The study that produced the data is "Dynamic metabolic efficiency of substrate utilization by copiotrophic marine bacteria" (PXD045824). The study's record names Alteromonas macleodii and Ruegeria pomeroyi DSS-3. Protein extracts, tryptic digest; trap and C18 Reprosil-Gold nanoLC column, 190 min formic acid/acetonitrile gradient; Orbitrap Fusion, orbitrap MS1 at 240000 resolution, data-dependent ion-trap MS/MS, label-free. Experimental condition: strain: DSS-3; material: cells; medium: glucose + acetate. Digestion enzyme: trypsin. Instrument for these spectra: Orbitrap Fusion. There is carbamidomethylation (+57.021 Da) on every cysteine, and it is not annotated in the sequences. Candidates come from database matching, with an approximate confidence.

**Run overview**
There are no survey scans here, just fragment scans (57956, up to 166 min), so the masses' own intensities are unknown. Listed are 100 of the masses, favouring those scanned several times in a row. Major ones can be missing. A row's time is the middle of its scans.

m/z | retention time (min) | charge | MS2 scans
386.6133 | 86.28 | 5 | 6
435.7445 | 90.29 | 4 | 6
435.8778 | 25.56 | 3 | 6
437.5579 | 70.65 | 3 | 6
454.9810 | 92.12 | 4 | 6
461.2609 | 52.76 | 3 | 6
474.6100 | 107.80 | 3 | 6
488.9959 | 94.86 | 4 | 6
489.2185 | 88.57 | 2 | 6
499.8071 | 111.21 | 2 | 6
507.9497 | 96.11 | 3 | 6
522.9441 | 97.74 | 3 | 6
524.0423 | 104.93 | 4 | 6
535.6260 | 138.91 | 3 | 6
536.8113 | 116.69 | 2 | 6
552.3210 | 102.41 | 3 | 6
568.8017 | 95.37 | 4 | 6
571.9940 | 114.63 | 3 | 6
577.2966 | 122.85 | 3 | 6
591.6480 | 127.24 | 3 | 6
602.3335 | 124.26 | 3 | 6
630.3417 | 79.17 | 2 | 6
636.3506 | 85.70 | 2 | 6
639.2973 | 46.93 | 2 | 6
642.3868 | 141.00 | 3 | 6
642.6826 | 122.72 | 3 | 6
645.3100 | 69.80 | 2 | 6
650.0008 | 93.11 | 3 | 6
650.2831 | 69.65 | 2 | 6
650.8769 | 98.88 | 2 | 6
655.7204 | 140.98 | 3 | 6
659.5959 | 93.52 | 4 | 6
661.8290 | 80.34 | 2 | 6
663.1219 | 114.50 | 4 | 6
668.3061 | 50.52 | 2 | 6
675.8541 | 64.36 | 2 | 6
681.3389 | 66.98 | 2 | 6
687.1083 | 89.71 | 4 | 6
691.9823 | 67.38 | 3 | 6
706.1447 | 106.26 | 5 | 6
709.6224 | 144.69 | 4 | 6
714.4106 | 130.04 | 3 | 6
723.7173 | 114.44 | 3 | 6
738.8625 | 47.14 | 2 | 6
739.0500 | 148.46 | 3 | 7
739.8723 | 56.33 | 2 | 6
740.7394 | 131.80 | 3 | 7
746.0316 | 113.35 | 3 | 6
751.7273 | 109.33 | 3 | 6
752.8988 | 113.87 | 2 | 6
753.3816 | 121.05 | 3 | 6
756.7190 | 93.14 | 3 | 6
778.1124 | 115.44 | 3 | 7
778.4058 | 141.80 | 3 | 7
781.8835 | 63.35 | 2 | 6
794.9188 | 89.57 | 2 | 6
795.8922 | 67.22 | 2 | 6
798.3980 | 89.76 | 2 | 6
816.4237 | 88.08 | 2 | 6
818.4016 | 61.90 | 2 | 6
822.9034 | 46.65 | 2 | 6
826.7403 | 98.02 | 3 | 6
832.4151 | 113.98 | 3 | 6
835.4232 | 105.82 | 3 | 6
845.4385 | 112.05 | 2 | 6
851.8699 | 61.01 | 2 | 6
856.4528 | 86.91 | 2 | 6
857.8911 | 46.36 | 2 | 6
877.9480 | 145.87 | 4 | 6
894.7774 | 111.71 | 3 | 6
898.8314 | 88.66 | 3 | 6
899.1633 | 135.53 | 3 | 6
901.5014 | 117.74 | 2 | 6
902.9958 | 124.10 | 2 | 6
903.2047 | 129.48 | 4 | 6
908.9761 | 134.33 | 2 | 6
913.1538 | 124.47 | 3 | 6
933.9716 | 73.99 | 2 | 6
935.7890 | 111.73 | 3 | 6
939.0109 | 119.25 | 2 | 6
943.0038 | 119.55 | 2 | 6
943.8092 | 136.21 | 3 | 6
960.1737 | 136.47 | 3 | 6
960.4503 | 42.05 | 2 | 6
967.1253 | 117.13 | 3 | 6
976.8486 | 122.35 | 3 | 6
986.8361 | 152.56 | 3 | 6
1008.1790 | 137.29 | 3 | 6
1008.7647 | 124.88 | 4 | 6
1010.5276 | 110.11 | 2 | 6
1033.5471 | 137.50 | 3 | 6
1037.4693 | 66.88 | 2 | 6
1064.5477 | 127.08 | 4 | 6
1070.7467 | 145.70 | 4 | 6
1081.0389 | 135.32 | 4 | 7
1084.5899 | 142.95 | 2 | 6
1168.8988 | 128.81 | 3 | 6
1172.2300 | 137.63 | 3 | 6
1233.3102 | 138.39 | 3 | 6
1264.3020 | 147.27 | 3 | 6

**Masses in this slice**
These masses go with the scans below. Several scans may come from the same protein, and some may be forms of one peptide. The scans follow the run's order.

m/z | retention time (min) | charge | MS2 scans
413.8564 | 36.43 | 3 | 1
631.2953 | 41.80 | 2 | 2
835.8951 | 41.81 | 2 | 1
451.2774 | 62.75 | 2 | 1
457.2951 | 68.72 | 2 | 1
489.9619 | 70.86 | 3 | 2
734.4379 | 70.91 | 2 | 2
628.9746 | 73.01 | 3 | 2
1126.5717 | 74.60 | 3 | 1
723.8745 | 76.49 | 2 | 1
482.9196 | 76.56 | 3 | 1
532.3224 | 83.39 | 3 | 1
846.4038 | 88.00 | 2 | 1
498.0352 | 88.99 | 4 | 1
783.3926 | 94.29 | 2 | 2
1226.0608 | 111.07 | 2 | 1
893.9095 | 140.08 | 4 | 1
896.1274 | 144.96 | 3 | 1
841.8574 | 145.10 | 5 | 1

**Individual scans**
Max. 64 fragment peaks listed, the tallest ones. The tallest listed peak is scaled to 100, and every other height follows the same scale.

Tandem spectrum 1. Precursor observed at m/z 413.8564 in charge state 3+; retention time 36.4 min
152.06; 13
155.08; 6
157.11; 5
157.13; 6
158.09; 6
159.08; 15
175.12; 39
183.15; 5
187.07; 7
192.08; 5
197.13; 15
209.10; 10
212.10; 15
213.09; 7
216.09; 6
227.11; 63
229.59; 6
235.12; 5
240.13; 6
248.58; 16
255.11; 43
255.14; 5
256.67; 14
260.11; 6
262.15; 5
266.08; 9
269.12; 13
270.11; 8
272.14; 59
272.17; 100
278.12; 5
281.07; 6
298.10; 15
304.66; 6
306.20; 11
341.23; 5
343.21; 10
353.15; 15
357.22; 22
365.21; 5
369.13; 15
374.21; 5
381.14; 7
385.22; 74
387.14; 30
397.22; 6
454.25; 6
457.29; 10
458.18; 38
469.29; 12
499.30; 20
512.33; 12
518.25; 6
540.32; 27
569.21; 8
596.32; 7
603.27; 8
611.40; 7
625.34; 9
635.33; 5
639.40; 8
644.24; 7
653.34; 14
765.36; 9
Candidate: DRLPNGEACHA
How sure: near certain, 99%
Protein: Uncharacterized protein (SPO2580, Q5LQB3)
Peak assignments: 209.10 [y2-H2O] | 227.11 [y2] | 229.59 [y4 2+] | 255.11 [b2-NH3] | 269.12 [int(PNG)] | 272.14 [b2] | 357.22 [a3] | 369.13 [y3-H2O] | 385.22 [b3] | 387.14 [y3] | 458.18 [y4] | 569.21 [y5-H2O] | 625.34 [a6] | 635.33 [b6-H2O] | 644.24 [y6] | 653.34 [b6] | 765.36 [b7-NH3]

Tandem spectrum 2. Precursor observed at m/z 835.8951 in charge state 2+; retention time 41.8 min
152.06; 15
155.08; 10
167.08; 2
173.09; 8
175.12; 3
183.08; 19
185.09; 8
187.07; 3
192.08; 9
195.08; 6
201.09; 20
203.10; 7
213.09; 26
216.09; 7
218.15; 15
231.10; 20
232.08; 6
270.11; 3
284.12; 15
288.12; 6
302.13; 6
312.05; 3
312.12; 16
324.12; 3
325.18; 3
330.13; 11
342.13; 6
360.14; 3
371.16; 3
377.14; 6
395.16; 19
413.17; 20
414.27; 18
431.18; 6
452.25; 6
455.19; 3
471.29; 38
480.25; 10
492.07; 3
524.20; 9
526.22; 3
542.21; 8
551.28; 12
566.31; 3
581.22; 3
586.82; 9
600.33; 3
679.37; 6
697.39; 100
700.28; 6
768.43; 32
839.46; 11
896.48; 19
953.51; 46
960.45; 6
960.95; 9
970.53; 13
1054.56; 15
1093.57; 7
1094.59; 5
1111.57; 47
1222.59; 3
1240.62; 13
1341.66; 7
Candidate: EAETEGTGGAAPEGPVAK
How sure: near certain, 99%
Protein: Uncharacterized protein (SPO2580, Q5LQB3)
Peak assignments: 155.08 [int(GP)] | 173.09 [a2] | 183.08 [b2-H2O] | 187.07 [int(EG)] | 201.09 [b2] | 203.10 [int(ET-CO)] | 213.09 [int(ET-H2O)] | 218.15 [y2] | 231.10 [int(ET)] | 270.11 [int(TEG-H2O)] | 284.12 [int(PEG)] | 288.12 [int(TEG)] | 302.13 [a3] | 312.12 [b3-H2O] | 325.18 [int(GPVA)] | 330.13 [b3] | 342.13 [int(ETE-H2O)] | 360.14 [int(ETE)] | 413.17 [b4-H2O] | 414.27 [y4] | 431.18 [b4] | 471.29 [y5] | 480.25 [int(PEGPV)] | 542.21 [b5-H2O] | 551.28 [int(PEGPVA)] | 600.33 [y6] | 679.37 [y7-H2O] | 697.39 [y7] | 700.28 [b7-H2O] | 768.43 [y8] | 839.46 [y9] | 896.48 [y10] | 953.51 [y11] | 1054.56 [y12] | 1093.57 [y13-H2O] | 1111.57 [y13] | 1222.59 [y14-H2O] | 1240.62 [y14] | 1341.66 [y15]

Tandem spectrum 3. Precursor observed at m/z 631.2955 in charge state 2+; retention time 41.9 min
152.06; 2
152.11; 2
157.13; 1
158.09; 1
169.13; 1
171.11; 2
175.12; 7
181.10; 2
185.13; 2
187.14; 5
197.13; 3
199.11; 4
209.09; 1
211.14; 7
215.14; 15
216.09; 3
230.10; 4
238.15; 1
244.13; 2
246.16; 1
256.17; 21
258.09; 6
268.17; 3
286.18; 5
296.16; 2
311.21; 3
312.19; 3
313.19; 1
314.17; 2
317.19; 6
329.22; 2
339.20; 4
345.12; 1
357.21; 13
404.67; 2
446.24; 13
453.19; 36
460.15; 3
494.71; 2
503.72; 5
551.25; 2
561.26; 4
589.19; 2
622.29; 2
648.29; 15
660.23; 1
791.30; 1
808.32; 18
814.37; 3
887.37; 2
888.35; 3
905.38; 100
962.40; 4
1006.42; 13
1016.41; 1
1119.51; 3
Candidate: AALTPCSDEAAR
How sure: near certain, 99%
Protein: Oxidoreductase, short-chain dehydrogenase/reductase family (SPO2679, Q5LQ17)
Peak assignments: 157.13 [int(AL-CO)] | 158.09 [y1-NH3] | 171.11 [int(TP-CO)] | 175.12 [y1] | 181.10 [int(TP-H2O)] | 185.13 [int(AL)] | 187.14 [int(LT-CO)] | 197.13 [int(LT-H2O)] | 199.11 [int(TP)] | 215.14 [int(LT)] | 230.10 [int(PC-CO)] | 238.15 [b3-H2O] | 246.16 [y2] | 256.17 [b3] | 258.09 [int(PC)] | 268.17 [int(ALT-H2O)] | 286.18 [int(ALT)] | 312.19 [int(LTP)] | 317.19 [y3] | 329.22 [a4] | 339.20 [b4-H2O] | 345.12 [int(PCS)] | 357.21 [b4] | 404.67 [y7 2+] | 446.24 [y4] | 453.19 [y8 2+] | 460.15 [int(PCSD)] | 494.71 [y9-H2O 2+] | 503.72 [y9 2+] | 551.25 [y10-H2O 2+] | 561.26 [y5] | 589.19 [int(PCSDE)] | 622.29 [parent-H2O 2+] | 648.29 [y6] | 660.23 [int(PCSDEA)] | 791.30 [y7-NH3] | 808.32 [y7] | 887.37 [y8-H2O] | 888.35 [y8-NH3] | 905.38 [y8] | 1006.42 [y9] | 1119.51 [y10]

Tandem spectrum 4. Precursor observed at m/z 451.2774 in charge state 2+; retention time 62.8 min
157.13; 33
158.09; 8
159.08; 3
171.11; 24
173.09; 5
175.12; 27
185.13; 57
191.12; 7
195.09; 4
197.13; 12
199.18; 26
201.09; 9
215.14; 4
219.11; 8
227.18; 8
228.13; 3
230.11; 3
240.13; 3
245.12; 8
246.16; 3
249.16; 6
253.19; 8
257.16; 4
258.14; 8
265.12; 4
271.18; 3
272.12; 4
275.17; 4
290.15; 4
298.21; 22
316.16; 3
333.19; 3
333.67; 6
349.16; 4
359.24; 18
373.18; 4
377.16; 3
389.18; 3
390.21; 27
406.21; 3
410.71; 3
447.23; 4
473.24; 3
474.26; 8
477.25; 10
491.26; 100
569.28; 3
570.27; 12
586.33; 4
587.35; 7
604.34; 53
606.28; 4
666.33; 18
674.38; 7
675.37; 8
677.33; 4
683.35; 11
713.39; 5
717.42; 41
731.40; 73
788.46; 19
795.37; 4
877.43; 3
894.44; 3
Candidate: LALITGASR
How sure: near certain, 99%
Protein: Oxidoreductase, short-chain dehydrogenase/reductase family (SPO2679, Q5LQ17)
Peak assignments: 157.13 [a2] | 158.09 [y1-NH3] | 159.08 [int(TG)] | 175.12 [y1] | 185.13 [b2] | 197.13 [int(IT-H2O)] | 199.18 [int(LI-CO)] | 215.14 [int(IT)] | 227.18 [int(LI)] | 230.11 [int(TGA)] | 245.12 [y2-NH3] | 298.21 [b3] | 316.16 [y3-NH3] | 333.19 [y3] | 373.18 [y4-NH3] | 390.21 [y4] | 473.24 [y5-H2O] | 491.26 [y5] | 586.33 [y6-H2O] | 604.34 [y6] | 717.42 [y7] | 788.46 [y8]

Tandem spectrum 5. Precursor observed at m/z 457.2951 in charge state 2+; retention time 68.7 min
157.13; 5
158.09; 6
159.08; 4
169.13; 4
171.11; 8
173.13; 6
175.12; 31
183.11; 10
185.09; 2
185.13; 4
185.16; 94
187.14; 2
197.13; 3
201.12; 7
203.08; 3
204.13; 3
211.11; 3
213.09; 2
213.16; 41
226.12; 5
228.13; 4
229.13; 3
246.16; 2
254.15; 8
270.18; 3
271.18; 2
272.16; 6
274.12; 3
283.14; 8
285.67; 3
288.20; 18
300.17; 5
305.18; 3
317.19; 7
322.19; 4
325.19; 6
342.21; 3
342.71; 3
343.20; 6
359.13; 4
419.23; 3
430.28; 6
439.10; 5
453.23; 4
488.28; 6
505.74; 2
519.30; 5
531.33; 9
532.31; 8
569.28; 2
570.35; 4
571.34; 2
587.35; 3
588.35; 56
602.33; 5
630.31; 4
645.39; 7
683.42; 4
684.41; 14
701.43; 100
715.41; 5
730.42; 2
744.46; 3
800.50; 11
Candidate: IVIGTLAAR
How sure: near certain, 99%
Protein: 1-(5-phosphoribosyl)-5-[(5-phosphoribosylamino)methylideneamino] imidazole-4-carboxamide isomerase 2 (hisA2, Q5LR59)
Peak assignments: 158.09 [y1-NH3] | 159.08 [int(GT)] | 175.12 [y1] | 185.16 [a2] | 213.16 [b2] | 246.16 [y2] | 254.15 [int(IGT-H2O)] | 272.16 [int(IGT)] | 285.67 [y6-H2O 2+] | 300.17 [y3-NH3] | 317.19 [y3] | 342.21 [y7-H2O 2+] | 342.71 [y7-NH3 2+] | 343.20 [int(GTLA)] | 430.28 [y4] | 531.33 [y5] | 588.35 [y6] | 683.42 [y7-H2O] | 684.41 [y7-NH3] | 701.43 [y7] | 800.50 [y8]
Probable second peptide in the scan: GLVLINTGK (2+), giving 171.11 [b2] | 204.13 [y2] | 270.18 [b3] | 419.23 [y4] | 645.39 [y6] | 744.46 [y7]

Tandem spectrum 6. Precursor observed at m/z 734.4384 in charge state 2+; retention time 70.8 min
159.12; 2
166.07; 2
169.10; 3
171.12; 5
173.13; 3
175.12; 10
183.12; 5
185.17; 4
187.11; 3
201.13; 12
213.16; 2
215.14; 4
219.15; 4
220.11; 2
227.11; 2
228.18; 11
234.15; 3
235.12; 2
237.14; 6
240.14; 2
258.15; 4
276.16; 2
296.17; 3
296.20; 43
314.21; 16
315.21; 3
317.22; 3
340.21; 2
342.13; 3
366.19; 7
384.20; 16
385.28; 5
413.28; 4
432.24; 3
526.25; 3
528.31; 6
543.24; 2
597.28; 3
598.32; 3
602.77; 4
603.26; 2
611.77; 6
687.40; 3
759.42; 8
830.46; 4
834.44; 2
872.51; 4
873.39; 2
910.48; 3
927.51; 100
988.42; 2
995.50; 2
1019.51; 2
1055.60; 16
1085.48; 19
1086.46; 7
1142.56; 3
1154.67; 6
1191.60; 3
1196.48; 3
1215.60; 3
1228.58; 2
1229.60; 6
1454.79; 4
Candidate: VTIVKPAPMATALR
How sure: very likely, 90%
Protein: Oxidoreductase, short-chain dehydrogenase/reductase family (SPO2679, Q5LQ17)
Peak assignments: 296.20 [b3-H2O] | 314.21 [b3] | 385.28 [a4] | 413.28 [b4] | 528.31 [y10 2+] | 759.42 [y7] | 830.46 [y8] | 910.48 [y9-NH3] | 927.51 [y9] | 1055.60 [y10] | 1154.67 [y11]
Probable second peptide in the scan: FVHPDEFASYEK (2+), giving 384.20 [b3] | 526.25 [y4] | 597.28 [y5] | 1085.48 [y9]

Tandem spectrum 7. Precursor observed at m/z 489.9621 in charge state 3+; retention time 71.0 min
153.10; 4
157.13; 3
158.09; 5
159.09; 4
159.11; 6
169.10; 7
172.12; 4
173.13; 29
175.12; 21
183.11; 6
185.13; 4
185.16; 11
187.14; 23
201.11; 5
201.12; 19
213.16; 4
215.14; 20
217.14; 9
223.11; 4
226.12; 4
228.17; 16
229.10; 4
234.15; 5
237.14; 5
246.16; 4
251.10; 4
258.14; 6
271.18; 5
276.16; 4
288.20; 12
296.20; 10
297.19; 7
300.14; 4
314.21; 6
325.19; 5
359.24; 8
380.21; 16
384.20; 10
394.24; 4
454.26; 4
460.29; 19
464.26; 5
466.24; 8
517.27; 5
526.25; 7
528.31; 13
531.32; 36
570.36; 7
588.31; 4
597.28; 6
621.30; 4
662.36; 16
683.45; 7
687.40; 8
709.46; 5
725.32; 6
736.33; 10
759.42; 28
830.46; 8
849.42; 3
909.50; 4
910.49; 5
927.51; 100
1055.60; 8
Same neutral mass as scan 6, in a different charge state and at about the same time. The peaks in common include scan 6's b3, y7, y8, y9, y10 and y10 2+.
Candidate: VTIVKPAPMATALR
How sure: near certain, 99%
Protein: Oxidoreductase, short-chain dehydrogenase/reductase family (SPO2679, Q5LQ17)
Peak assignments: 157.13 [int(AL-CO)] | 158.09 [y1-NH3] | 169.10 [int(PA)] | 173.13 [a2] | 175.12 [y1] | 183.11 [b2-H2O] | 185.13 [int(AL)] | 185.16 [int(IV-CO)] | 187.14 [int(TI-CO)] | 201.11 [int(PM-CO)] | 201.12 [b2] | 213.16 [int(IV)] | 215.14 [int(TI)] | 228.17 [int(VK)] | 229.10 [int(PM)] | 271.18 [y2-NH3] | 288.20 [y2] | 296.20 [b3-H2O] | 297.19 [int(KPA)] | 300.14 [int(APM)] | 314.21 [b3] | 359.24 [y3] | 380.21 [y7 2+] | 394.24 [int(KPAP)] | 460.29 [y4] | 464.26 [y9 2+] | 528.31 [y10 2+] | 531.32 [y5] | 662.36 [y6] | 709.46 [b7] | 759.42 [y7] | 830.46 [y8] | 909.50 [y9-H2O] | 910.49 [y9-NH3] | 927.51 [y9] | 1055.60 [y10]

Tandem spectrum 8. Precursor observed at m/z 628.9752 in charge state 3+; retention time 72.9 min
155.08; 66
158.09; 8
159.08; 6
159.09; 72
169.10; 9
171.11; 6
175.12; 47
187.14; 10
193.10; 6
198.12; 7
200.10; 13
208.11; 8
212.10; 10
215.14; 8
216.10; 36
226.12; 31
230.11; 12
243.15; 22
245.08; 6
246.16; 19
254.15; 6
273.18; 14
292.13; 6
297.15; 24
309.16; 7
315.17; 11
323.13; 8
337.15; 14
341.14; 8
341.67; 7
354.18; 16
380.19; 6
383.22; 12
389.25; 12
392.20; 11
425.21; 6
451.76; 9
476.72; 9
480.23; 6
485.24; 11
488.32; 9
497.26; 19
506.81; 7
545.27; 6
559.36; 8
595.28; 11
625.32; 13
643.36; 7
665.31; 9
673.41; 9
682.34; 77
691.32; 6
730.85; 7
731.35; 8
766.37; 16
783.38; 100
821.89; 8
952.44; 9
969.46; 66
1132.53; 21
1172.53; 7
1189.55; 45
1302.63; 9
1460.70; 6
Candidate: GPAQAGTLGYWTGQNHAR
How sure: near certain, 99%
Protein: Ribosomal-protein-alanine acetyltransferase, putative (SPO3069, Q5LNY4)
Peak assignments: 155.08 [b2] | 158.09 [y1-NH3] | 159.08 [int(GT)] | 159.09 [imm(W)] | 169.10 [int(PA)] | 171.11 [int(LG)] | 175.12 [y1] | 187.14 [int(TL-CO)] | 198.12 [a3] | 200.10 [int(AQ)] | 208.11 [b3-H2O] | 212.10 [int(AGT-H2O)] | 215.14 [int(TL)] | 226.12 [b3] | 230.11 [int(AGT)] | 246.16 [y2] | 297.15 [int(PAQ)] | 337.15 [b4-NH3] | 341.67 [y6 2+] | 354.18 [b4] | 383.22 [y3] | 392.20 [y7 2+] | 425.21 [b5] | 476.72 [y8-NH3 2+] | 480.23 [y4-NH3] | 485.24 [y8 2+] | 497.26 [y4] | 595.28 [y10 2+] | 625.32 [y5] | 665.31 [y6-NH3] | 682.34 [y6] | 730.85 [y13 2+] | 731.35 [y13 2+ iso1] | 766.37 [y14 2+] | 783.38 [y7] | 821.89 [y15-NH3 2+] | 952.44 [y8-NH3] | 969.46 [y8] | 1132.53 [y9] | 1172.53 [y10-NH3] | 1189.55 [y10] | 1302.63 [y11] | 1460.70 [y13]

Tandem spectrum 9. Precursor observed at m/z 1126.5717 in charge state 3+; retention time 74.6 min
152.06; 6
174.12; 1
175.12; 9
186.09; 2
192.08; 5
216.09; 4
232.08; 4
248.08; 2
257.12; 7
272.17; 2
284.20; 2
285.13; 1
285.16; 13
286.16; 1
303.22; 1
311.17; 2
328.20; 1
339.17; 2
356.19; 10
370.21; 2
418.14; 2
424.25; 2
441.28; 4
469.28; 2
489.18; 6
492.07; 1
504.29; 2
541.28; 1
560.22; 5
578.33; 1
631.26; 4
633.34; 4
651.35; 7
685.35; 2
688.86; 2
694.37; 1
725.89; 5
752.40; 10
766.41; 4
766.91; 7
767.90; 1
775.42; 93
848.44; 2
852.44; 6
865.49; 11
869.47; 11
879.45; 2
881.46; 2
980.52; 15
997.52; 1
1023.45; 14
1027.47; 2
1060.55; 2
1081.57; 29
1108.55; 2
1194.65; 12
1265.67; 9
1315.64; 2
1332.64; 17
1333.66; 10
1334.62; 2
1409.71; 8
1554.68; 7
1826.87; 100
Candidate: unassigned

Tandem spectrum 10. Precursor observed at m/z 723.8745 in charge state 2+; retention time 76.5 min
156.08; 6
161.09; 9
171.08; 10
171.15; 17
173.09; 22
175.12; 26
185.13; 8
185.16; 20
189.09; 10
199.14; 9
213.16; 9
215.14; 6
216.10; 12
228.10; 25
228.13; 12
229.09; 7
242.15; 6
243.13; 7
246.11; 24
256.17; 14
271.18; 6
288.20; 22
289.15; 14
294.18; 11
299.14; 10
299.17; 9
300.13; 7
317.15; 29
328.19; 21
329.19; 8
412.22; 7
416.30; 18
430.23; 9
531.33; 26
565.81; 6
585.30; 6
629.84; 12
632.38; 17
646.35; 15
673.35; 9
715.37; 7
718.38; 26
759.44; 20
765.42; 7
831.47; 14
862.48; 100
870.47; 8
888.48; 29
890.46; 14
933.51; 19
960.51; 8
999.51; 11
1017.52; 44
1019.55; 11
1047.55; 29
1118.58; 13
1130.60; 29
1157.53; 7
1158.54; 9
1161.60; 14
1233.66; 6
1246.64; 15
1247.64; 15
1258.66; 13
Candidate: TSGALEELDDRIK
How sure: near certain, 99%
Protein: Oxidoreductase, short-chain dehydrogenase/reductase family (SPO2679, Q5LQ17)
Peak assignments: 161.09 [a2] | 171.08 [b2-H2O] | 189.09 [b2] | 216.10 [int(SGA)] | 228.10 [b3-H2O] | 242.15 [int(GAL)] | 246.11 [b3] | 289.15 [a4] | 299.14 [b4-H2O] | 317.15 [b4] | 412.22 [b5-H2O] | 416.30 [y3] | 430.23 [b5] | 531.33 [y4] | 565.81 [y9 2+] | 629.84 [y11 2+] | 646.35 [y5] | 673.35 [y12 2+] | 759.44 [y6] | 870.47 [y7-H2O] | 888.48 [y7] | 999.51 [y8-H2O] | 1017.52 [y8] | 1130.60 [y9] | 1258.66 [y11]
Probable second peptide in the scan: VVGAASEIGSAISQR (2+), giving 175.12 [y1] | 199.14 [b2] | 256.17 [b3] | 718.38 [y7] | 831.47 [y8] | 960.51 [y9] | 1118.58 [y11] | 1246.64 [y13]

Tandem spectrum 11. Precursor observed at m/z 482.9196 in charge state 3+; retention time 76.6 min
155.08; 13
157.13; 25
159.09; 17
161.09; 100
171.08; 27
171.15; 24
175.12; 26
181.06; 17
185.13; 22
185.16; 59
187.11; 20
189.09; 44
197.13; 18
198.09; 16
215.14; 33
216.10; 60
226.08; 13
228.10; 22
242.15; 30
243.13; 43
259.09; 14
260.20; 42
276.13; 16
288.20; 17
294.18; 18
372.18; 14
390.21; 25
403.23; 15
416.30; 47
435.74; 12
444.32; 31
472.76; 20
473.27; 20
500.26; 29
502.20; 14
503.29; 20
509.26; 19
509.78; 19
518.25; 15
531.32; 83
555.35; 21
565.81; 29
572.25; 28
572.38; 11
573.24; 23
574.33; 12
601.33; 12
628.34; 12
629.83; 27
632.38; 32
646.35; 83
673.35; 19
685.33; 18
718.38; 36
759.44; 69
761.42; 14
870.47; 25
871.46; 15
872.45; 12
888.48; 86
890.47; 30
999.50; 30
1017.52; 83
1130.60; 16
Same neutral mass as scan 10, in a different charge state and at about the same time. Shared peaks include scan 10's y5, y6, y7, y8, y9, y9 2+, y11 2+ and y12 2+.
Candidate: TSGALEELDDRIK
How sure: near certain, 99%
Protein: Oxidoreductase, short-chain dehydrogenase/reductase family (SPO2679, Q5LQ17)
Peak assignments: 157.13 [int(AL-CO)] | 161.09 [a2] | 171.08 [b2-H2O] | 185.13 [int(AL)] | 189.09 [b2] | 198.09 [int(SGA-H2O)] | 215.14 [int(LE-CO)] | 216.10 [int(SGA)] | 228.10 [b3-H2O] | 242.15 [int(GAL)] | 243.13 [int(LE)] | 259.09 [int(EE)] | 260.20 [y2] | 372.18 [int(LEE)] | 416.30 [y3] | 435.74 [y7-H2O 2+] | 500.26 [y8-H2O 2+] | 509.26 [y8 2+] | 531.32 [y4] | 565.81 [y9 2+] | 601.33 [y10 2+] | 628.34 [y5-H2O] | 629.83 [y11 2+] | 646.35 [y5] | 673.35 [y12 2+] | 759.44 [y6] | 870.47 [y7-H2O] | 871.46 [y7-NH3] | 888.48 [y7] | 999.50 [y8-H2O] | 1017.52 [y8] | 1130.60 [y9]
Probable second peptide in the scan: VIDVKEEPGLAFK (3+), giving 294.18 [y2] | 555.35 [b5] | 632.38 [y6] | 761.42 [y7] | 890.47 [y8]

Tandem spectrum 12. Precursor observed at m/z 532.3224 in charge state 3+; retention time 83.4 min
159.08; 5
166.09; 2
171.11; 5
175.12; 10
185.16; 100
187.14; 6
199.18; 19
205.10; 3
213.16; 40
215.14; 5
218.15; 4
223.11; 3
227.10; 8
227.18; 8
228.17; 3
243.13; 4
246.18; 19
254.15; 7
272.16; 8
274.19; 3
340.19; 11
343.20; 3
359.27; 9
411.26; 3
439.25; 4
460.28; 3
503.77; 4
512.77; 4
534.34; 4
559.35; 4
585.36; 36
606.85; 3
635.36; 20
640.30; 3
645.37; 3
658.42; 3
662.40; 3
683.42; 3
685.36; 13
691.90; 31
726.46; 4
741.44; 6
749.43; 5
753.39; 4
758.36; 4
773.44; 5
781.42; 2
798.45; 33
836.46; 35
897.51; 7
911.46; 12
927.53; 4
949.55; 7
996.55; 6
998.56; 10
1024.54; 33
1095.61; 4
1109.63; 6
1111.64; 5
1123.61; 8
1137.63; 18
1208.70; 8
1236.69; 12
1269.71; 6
Relative to scan 5, this peptide measures about 681.37 Da heavier. Recurring here: scan 5's b2. Moved by the same mass: that scan's y2 to 927.53 (y8 here), y3 to 998.56 (y9 here), y4 to 1111.64 (y10 here), y6 to 1269.71 (y12 here).
Candidate: IVIGTLAARDPELVK
How sure: near certain, 99%
Protein: 1-(5-phosphoribosyl)-5-[(5-phosphoribosylamino)methylideneamino] imidazole-4-carboxamide isomerase 2 (hisA2, Q5LR59)
Peak assignments: 159.08 [int(GT)] | 171.11 [int(IG)] | 185.16 [a2] | 187.14 [int(TL-CO)] | 213.16 [b2] | 215.14 [int(TL)] | 227.10 [int(PE)] | 228.17 [y2-H2O] | 243.13 [int(EL)] | 246.18 [y2] | 254.15 [int(IGT-H2O)] | 272.16 [int(IGT)] | 340.19 [int(PEL)] | 343.20 [int(GTLA)] | 359.27 [y3] | 439.25 [int(PELV)] | 585.36 [y5] | 606.85 [y11 2+] | 635.36 [y12 2+] | 691.90 [y13 2+] | 741.44 [y14 2+] | 927.53 [y8] | 998.56 [y9] | 1111.64 [y10] | 1208.70 [a12] | 1236.69 [b12] | 1269.71 [y12]

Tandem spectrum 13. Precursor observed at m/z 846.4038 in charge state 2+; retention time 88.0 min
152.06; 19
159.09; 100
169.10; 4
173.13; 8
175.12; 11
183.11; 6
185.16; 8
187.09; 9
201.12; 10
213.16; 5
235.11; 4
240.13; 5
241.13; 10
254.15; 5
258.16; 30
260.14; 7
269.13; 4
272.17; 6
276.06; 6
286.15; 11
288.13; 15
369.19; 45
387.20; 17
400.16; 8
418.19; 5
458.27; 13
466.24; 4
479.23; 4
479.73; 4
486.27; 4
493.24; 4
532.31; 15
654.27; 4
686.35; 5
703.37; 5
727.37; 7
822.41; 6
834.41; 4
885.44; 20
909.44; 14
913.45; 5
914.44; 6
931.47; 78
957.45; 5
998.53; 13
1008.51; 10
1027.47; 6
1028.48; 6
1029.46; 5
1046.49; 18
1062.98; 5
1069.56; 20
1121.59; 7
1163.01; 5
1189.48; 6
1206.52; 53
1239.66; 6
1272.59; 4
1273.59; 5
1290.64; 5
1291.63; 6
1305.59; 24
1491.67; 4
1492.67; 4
Candidate: no confident match
Part of the spectrum fits: LNGPAGLALGTGPDSVPR (2+), giving 175.12 [y1] | 272.17 [y2] | 458.27 [y4] | 727.37 [y7] | 885.44 [y9] | 998.53 [y10] | 1069.56 [y11]

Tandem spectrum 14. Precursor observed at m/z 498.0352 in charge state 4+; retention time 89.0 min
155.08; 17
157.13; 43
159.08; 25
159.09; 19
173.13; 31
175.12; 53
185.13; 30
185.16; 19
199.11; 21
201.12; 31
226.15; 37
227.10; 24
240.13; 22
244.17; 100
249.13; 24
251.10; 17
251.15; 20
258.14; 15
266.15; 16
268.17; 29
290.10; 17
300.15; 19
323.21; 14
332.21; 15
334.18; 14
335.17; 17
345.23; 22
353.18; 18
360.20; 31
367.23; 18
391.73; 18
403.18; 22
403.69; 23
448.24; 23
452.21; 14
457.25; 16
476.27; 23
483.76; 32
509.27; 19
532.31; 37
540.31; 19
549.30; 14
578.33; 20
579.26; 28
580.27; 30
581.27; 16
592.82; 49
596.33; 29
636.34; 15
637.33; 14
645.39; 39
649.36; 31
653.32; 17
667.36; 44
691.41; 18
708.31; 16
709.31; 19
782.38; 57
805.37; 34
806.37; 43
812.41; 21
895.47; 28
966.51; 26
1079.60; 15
Candidate: no reliable match

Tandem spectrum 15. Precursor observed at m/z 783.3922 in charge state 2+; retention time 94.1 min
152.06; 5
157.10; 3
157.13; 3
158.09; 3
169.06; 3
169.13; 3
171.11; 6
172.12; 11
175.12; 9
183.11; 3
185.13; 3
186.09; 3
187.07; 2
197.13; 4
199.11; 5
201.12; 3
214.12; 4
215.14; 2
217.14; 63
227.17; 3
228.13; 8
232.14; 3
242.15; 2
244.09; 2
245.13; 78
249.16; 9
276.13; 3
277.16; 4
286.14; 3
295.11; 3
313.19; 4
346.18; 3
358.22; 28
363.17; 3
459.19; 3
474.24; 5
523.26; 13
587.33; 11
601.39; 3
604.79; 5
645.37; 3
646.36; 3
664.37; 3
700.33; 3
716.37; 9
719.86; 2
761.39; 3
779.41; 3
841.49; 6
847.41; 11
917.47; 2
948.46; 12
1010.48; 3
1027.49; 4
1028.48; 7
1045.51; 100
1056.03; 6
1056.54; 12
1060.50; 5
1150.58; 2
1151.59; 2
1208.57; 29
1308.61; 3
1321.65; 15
Candidate: MIIYPTMELQNGR
How sure: near certain, 99%
Protein: 1-(5-phosphoribosyl)-5-[(5-phosphoribosylamino)methylideneamino] imidazole-4-carboxamide isomerase 2 (hisA2, Q5LR59)
Peak assignments: 158.09 [y1-NH3] | 171.11 [int(PT-CO)] | 175.12 [y1] | 199.11 [int(PT)] | 217.14 [a2] | 227.17 [int(II)] | 232.14 [y2] | 242.15 [int(LQ)] | 245.13 [b2] | 249.16 [int(IY-CO)] | 277.16 [int(IY)] | 346.18 [y3] | 358.22 [b3] | 474.24 [y4] | 523.26 [y9 2+] | 587.33 [y5] | 604.79 [y10 2+] | 700.33 [int(PTMELQ)] | 716.37 [y6] | 847.41 [y7] | 948.46 [y8] | 1028.48 [y9-NH3] | 1045.51 [y9] | 1208.57 [y10] | 1321.65 [y11]

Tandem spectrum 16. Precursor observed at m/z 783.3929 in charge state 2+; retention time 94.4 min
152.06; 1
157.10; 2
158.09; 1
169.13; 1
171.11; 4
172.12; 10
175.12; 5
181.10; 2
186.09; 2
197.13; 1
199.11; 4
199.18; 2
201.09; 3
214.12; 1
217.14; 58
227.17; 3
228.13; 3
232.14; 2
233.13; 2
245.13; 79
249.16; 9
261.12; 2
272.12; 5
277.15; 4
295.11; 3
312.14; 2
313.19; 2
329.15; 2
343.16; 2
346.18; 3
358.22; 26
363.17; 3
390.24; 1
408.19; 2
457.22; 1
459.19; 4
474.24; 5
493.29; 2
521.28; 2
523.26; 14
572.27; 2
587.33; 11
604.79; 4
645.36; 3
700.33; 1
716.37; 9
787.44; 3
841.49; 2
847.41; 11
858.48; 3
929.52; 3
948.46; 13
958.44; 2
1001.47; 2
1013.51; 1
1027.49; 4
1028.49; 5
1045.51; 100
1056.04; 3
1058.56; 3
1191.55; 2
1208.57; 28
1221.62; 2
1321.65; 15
Same precursor as scan 15 and at about the same time. Recurring here: scan 15's y6, y7, y8, y9, y9 2+, y10, y10 2+ and y11.
Candidate: MIIYPTMELQNGR
How sure: near certain, 99%
Protein: 1-(5-phosphoribosyl)-5-[(5-phosphoribosylamino)methylideneamino] imidazole-4-carboxamide isomerase 2 (hisA2, Q5LR59)
Peak assignments: 158.09 [y1-NH3] | 171.11 [int(PT-CO)] | 175.12 [y1] | 181.10 [int(PT-H2O)] | 199.11 [int(PT)] | 199.18 [int(II-CO)] | 217.14 [a2] | 227.17 [int(II)] | 232.14 [y2] | 233.13 [int(YP-CO)] | 245.13 [b2] | 249.16 [int(IY-CO)] | 261.12 [int(YP)] | 277.15 [int(IY)] | 329.15 [y3-NH3] | 346.18 [y3] | 358.22 [b3] | 390.24 [int(IIY)] | 457.22 [y4-NH3] | 459.19 [int(PTME)] | 474.24 [y4] | 493.29 [a4] | 521.28 [b4] | 523.26 [y9 2+] | 572.27 [int(PTMEL)] | 587.33 [y5] | 604.79 [y10 2+] | 700.33 [int(PTMELQ)] | 716.37 [y6] | 847.41 [y7] | 948.46 [y8] | 1027.49 [y9-H2O] | 1028.49 [y9-NH3] | 1045.51 [y9] | 1191.55 [y10-NH3] | 1208.57 [y10] | 1321.65 [y11]
Probable second peptide in the scan: AEAAYEAAAAALSQAR (2+), giving 201.09 [b2] | 272.12 [b3] | 343.16 [b4] | 645.36 [y6] | 787.44 [y8] | 858.48 [y9] | 929.52 [y10] | 1058.56 [y11] | 1221.62 [y12]

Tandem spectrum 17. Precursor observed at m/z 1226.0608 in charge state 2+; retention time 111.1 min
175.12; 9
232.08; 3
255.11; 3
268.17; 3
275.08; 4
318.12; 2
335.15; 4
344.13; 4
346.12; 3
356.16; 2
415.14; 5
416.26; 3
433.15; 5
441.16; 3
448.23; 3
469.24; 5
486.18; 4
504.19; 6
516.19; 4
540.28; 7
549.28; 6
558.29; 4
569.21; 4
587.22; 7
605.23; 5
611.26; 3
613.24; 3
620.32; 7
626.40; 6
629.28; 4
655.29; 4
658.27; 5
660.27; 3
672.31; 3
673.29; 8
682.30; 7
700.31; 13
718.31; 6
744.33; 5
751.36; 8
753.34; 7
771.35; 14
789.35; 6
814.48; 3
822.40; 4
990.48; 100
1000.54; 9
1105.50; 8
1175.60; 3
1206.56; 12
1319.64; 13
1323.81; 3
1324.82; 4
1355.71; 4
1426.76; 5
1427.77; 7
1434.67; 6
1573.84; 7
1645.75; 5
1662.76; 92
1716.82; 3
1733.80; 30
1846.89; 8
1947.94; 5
Candidate: ACGGSATLAPMDITDPAAMATLCR
How sure: near certain, 99%
Protein: Oxidoreductase, short-chain dehydrogenase/reductase family (SPO2679, Q5LQ17)
Peak assignments: 175.12 [y1] | 232.08 [b2] | 275.08 [int(CGG)] | 318.12 [y2-NH3] | 335.15 [y2] | 344.13 [int(PMD)] | 346.12 [b4] | 415.14 [b5-H2O] | 433.15 [b5] | 448.23 [y3] | 486.18 [b6-H2O] | 504.19 [b6] | 549.28 [y4] | 587.22 [b7-H2O] | 605.23 [b7] | 620.32 [y5] | 673.29 [int(PMDITD)] | 700.31 [b8-H2O] | 718.31 [b8] | 751.36 [y6] | 771.35 [b9-H2O] | 789.35 [b9] | 822.40 [y7] | 990.48 [y9] | 1105.50 [y10] | 1206.56 [y11] | 1319.64 [y12] | 1434.67 [y13] | 1645.75 [y15-NH3] | 1662.76 [y15] | 1733.80 [y16] | 1846.89 [y17] | 1947.94 [y18]

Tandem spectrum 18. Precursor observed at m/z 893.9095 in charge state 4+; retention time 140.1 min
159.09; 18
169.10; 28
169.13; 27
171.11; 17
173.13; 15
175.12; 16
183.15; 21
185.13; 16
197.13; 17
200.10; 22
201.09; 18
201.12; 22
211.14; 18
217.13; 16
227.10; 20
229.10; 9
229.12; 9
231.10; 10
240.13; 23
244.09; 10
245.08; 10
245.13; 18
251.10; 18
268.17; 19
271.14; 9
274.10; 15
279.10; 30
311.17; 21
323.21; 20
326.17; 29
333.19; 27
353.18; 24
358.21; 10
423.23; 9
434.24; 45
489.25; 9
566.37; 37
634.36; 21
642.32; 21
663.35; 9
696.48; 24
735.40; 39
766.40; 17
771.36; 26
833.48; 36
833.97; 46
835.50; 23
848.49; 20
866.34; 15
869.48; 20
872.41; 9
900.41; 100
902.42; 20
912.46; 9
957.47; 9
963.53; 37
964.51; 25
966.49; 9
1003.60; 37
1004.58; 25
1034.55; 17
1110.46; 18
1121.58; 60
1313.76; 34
Candidate: no peptide assigned

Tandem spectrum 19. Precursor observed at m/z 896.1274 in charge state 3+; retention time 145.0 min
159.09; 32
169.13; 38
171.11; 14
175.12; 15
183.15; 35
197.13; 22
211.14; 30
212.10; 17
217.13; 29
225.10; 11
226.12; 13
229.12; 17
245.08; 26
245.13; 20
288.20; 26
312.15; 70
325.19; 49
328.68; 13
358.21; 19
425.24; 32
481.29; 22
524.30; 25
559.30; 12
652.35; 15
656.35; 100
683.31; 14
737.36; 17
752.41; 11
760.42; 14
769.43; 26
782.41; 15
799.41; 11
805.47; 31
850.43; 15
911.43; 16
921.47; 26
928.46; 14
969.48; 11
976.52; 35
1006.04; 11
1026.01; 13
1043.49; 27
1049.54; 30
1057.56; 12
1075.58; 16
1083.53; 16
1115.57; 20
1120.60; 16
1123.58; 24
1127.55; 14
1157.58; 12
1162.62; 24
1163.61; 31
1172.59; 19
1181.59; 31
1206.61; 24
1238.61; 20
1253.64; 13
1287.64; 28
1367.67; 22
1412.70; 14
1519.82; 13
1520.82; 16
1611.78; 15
Candidate: none found

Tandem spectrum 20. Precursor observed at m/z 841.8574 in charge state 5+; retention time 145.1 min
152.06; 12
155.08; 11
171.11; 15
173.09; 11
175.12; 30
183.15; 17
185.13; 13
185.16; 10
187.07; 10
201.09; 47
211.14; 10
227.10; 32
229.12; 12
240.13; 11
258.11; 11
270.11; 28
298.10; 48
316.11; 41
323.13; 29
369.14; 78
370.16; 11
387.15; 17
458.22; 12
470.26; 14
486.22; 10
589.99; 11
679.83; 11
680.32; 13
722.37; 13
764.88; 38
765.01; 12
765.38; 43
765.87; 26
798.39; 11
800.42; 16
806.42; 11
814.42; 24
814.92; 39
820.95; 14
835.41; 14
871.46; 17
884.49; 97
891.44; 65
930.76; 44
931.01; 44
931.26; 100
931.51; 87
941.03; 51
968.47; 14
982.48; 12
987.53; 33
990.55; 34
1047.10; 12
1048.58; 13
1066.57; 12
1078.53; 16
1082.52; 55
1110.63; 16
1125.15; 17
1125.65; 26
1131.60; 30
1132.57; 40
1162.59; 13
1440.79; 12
Candidate: unassigned

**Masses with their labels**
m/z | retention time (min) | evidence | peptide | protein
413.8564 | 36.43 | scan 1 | DRLPNGEACHA | Uncharacterized protein (Q5LQB3)
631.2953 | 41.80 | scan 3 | AALTPCSDEAAR | Oxidoreductase, short-chain dehydrogenase/reductase family (Q5LQ17)
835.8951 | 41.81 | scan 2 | EAETEGTGGAAPEGPVAK | Uncharacterized protein (Q5LQB3)
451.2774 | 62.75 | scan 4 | LALITGASR | Oxidoreductase, short-chain dehydrogenase/reductase family (Q5LQ17)
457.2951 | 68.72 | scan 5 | IVIGTLAAR | hisA2
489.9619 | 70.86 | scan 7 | VTIVKPAPMATALR | Oxidoreductase, short-chain dehydrogenase/reductase family (Q5LQ17)
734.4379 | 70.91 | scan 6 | VTIVKPAPMATALR | Oxidoreductase, short-chain dehydrogenase/reductase family (Q5LQ17)
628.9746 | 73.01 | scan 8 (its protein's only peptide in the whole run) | GPAQAGTLGYWTGQNHAR | Ribosomal-protein-alanine acetyltransferase, putative (Q5LNY4) (rests on one peptide)
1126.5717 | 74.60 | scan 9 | not assigned | -
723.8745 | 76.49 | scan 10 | TSGALEELDDRIK | Oxidoreductase, short-chain dehydrogenase/reductase family (Q5LQ17)
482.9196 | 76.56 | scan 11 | TSGALEELDDRIK | Oxidoreductase, short-chain dehydrogenase/reductase family (Q5LQ17)
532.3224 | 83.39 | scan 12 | IVIGTLAARDPELVK | hisA2
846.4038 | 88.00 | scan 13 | not assigned | -
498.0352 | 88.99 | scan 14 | not assigned | -
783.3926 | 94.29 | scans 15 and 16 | MIIYPTMELQNGR | hisA2
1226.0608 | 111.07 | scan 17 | ACGGSATLAPMDITDPAAMATLCR | Oxidoreductase, short-chain dehydrogenase/reductase family (Q5LQ17)
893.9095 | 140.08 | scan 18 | not assigned | -
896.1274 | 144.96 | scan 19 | not assigned | -
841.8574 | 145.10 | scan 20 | not assigned | -

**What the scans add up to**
- Scans 1 and 2: 2 peptides of Uncharacterized protein (SPO2580, Q5LQB3). These scans cover residues 82-99 and 112-122 of its 122 residues.
- Scans 3, 4, 6, 7, 10, 11 and 17: 5 peptides of Oxidoreductase, short-chain dehydrogenase/reductase family (SPO2679, Q5LQ17). These scans cover residues 7-15, 37-73, 175-188 and 198-209 of its 214 residues.
- Scans 5, 12, 15 and 16: 3 peptides of 1-(5-phosphoribosyl)-5-[(5-phosphoribosylamino)methylideneamino] imidazole-4-carboxamide isomerase 2 (hisA2, Q5LR59). These scans cover residues 1-13 and 99-113 of its 247 residues.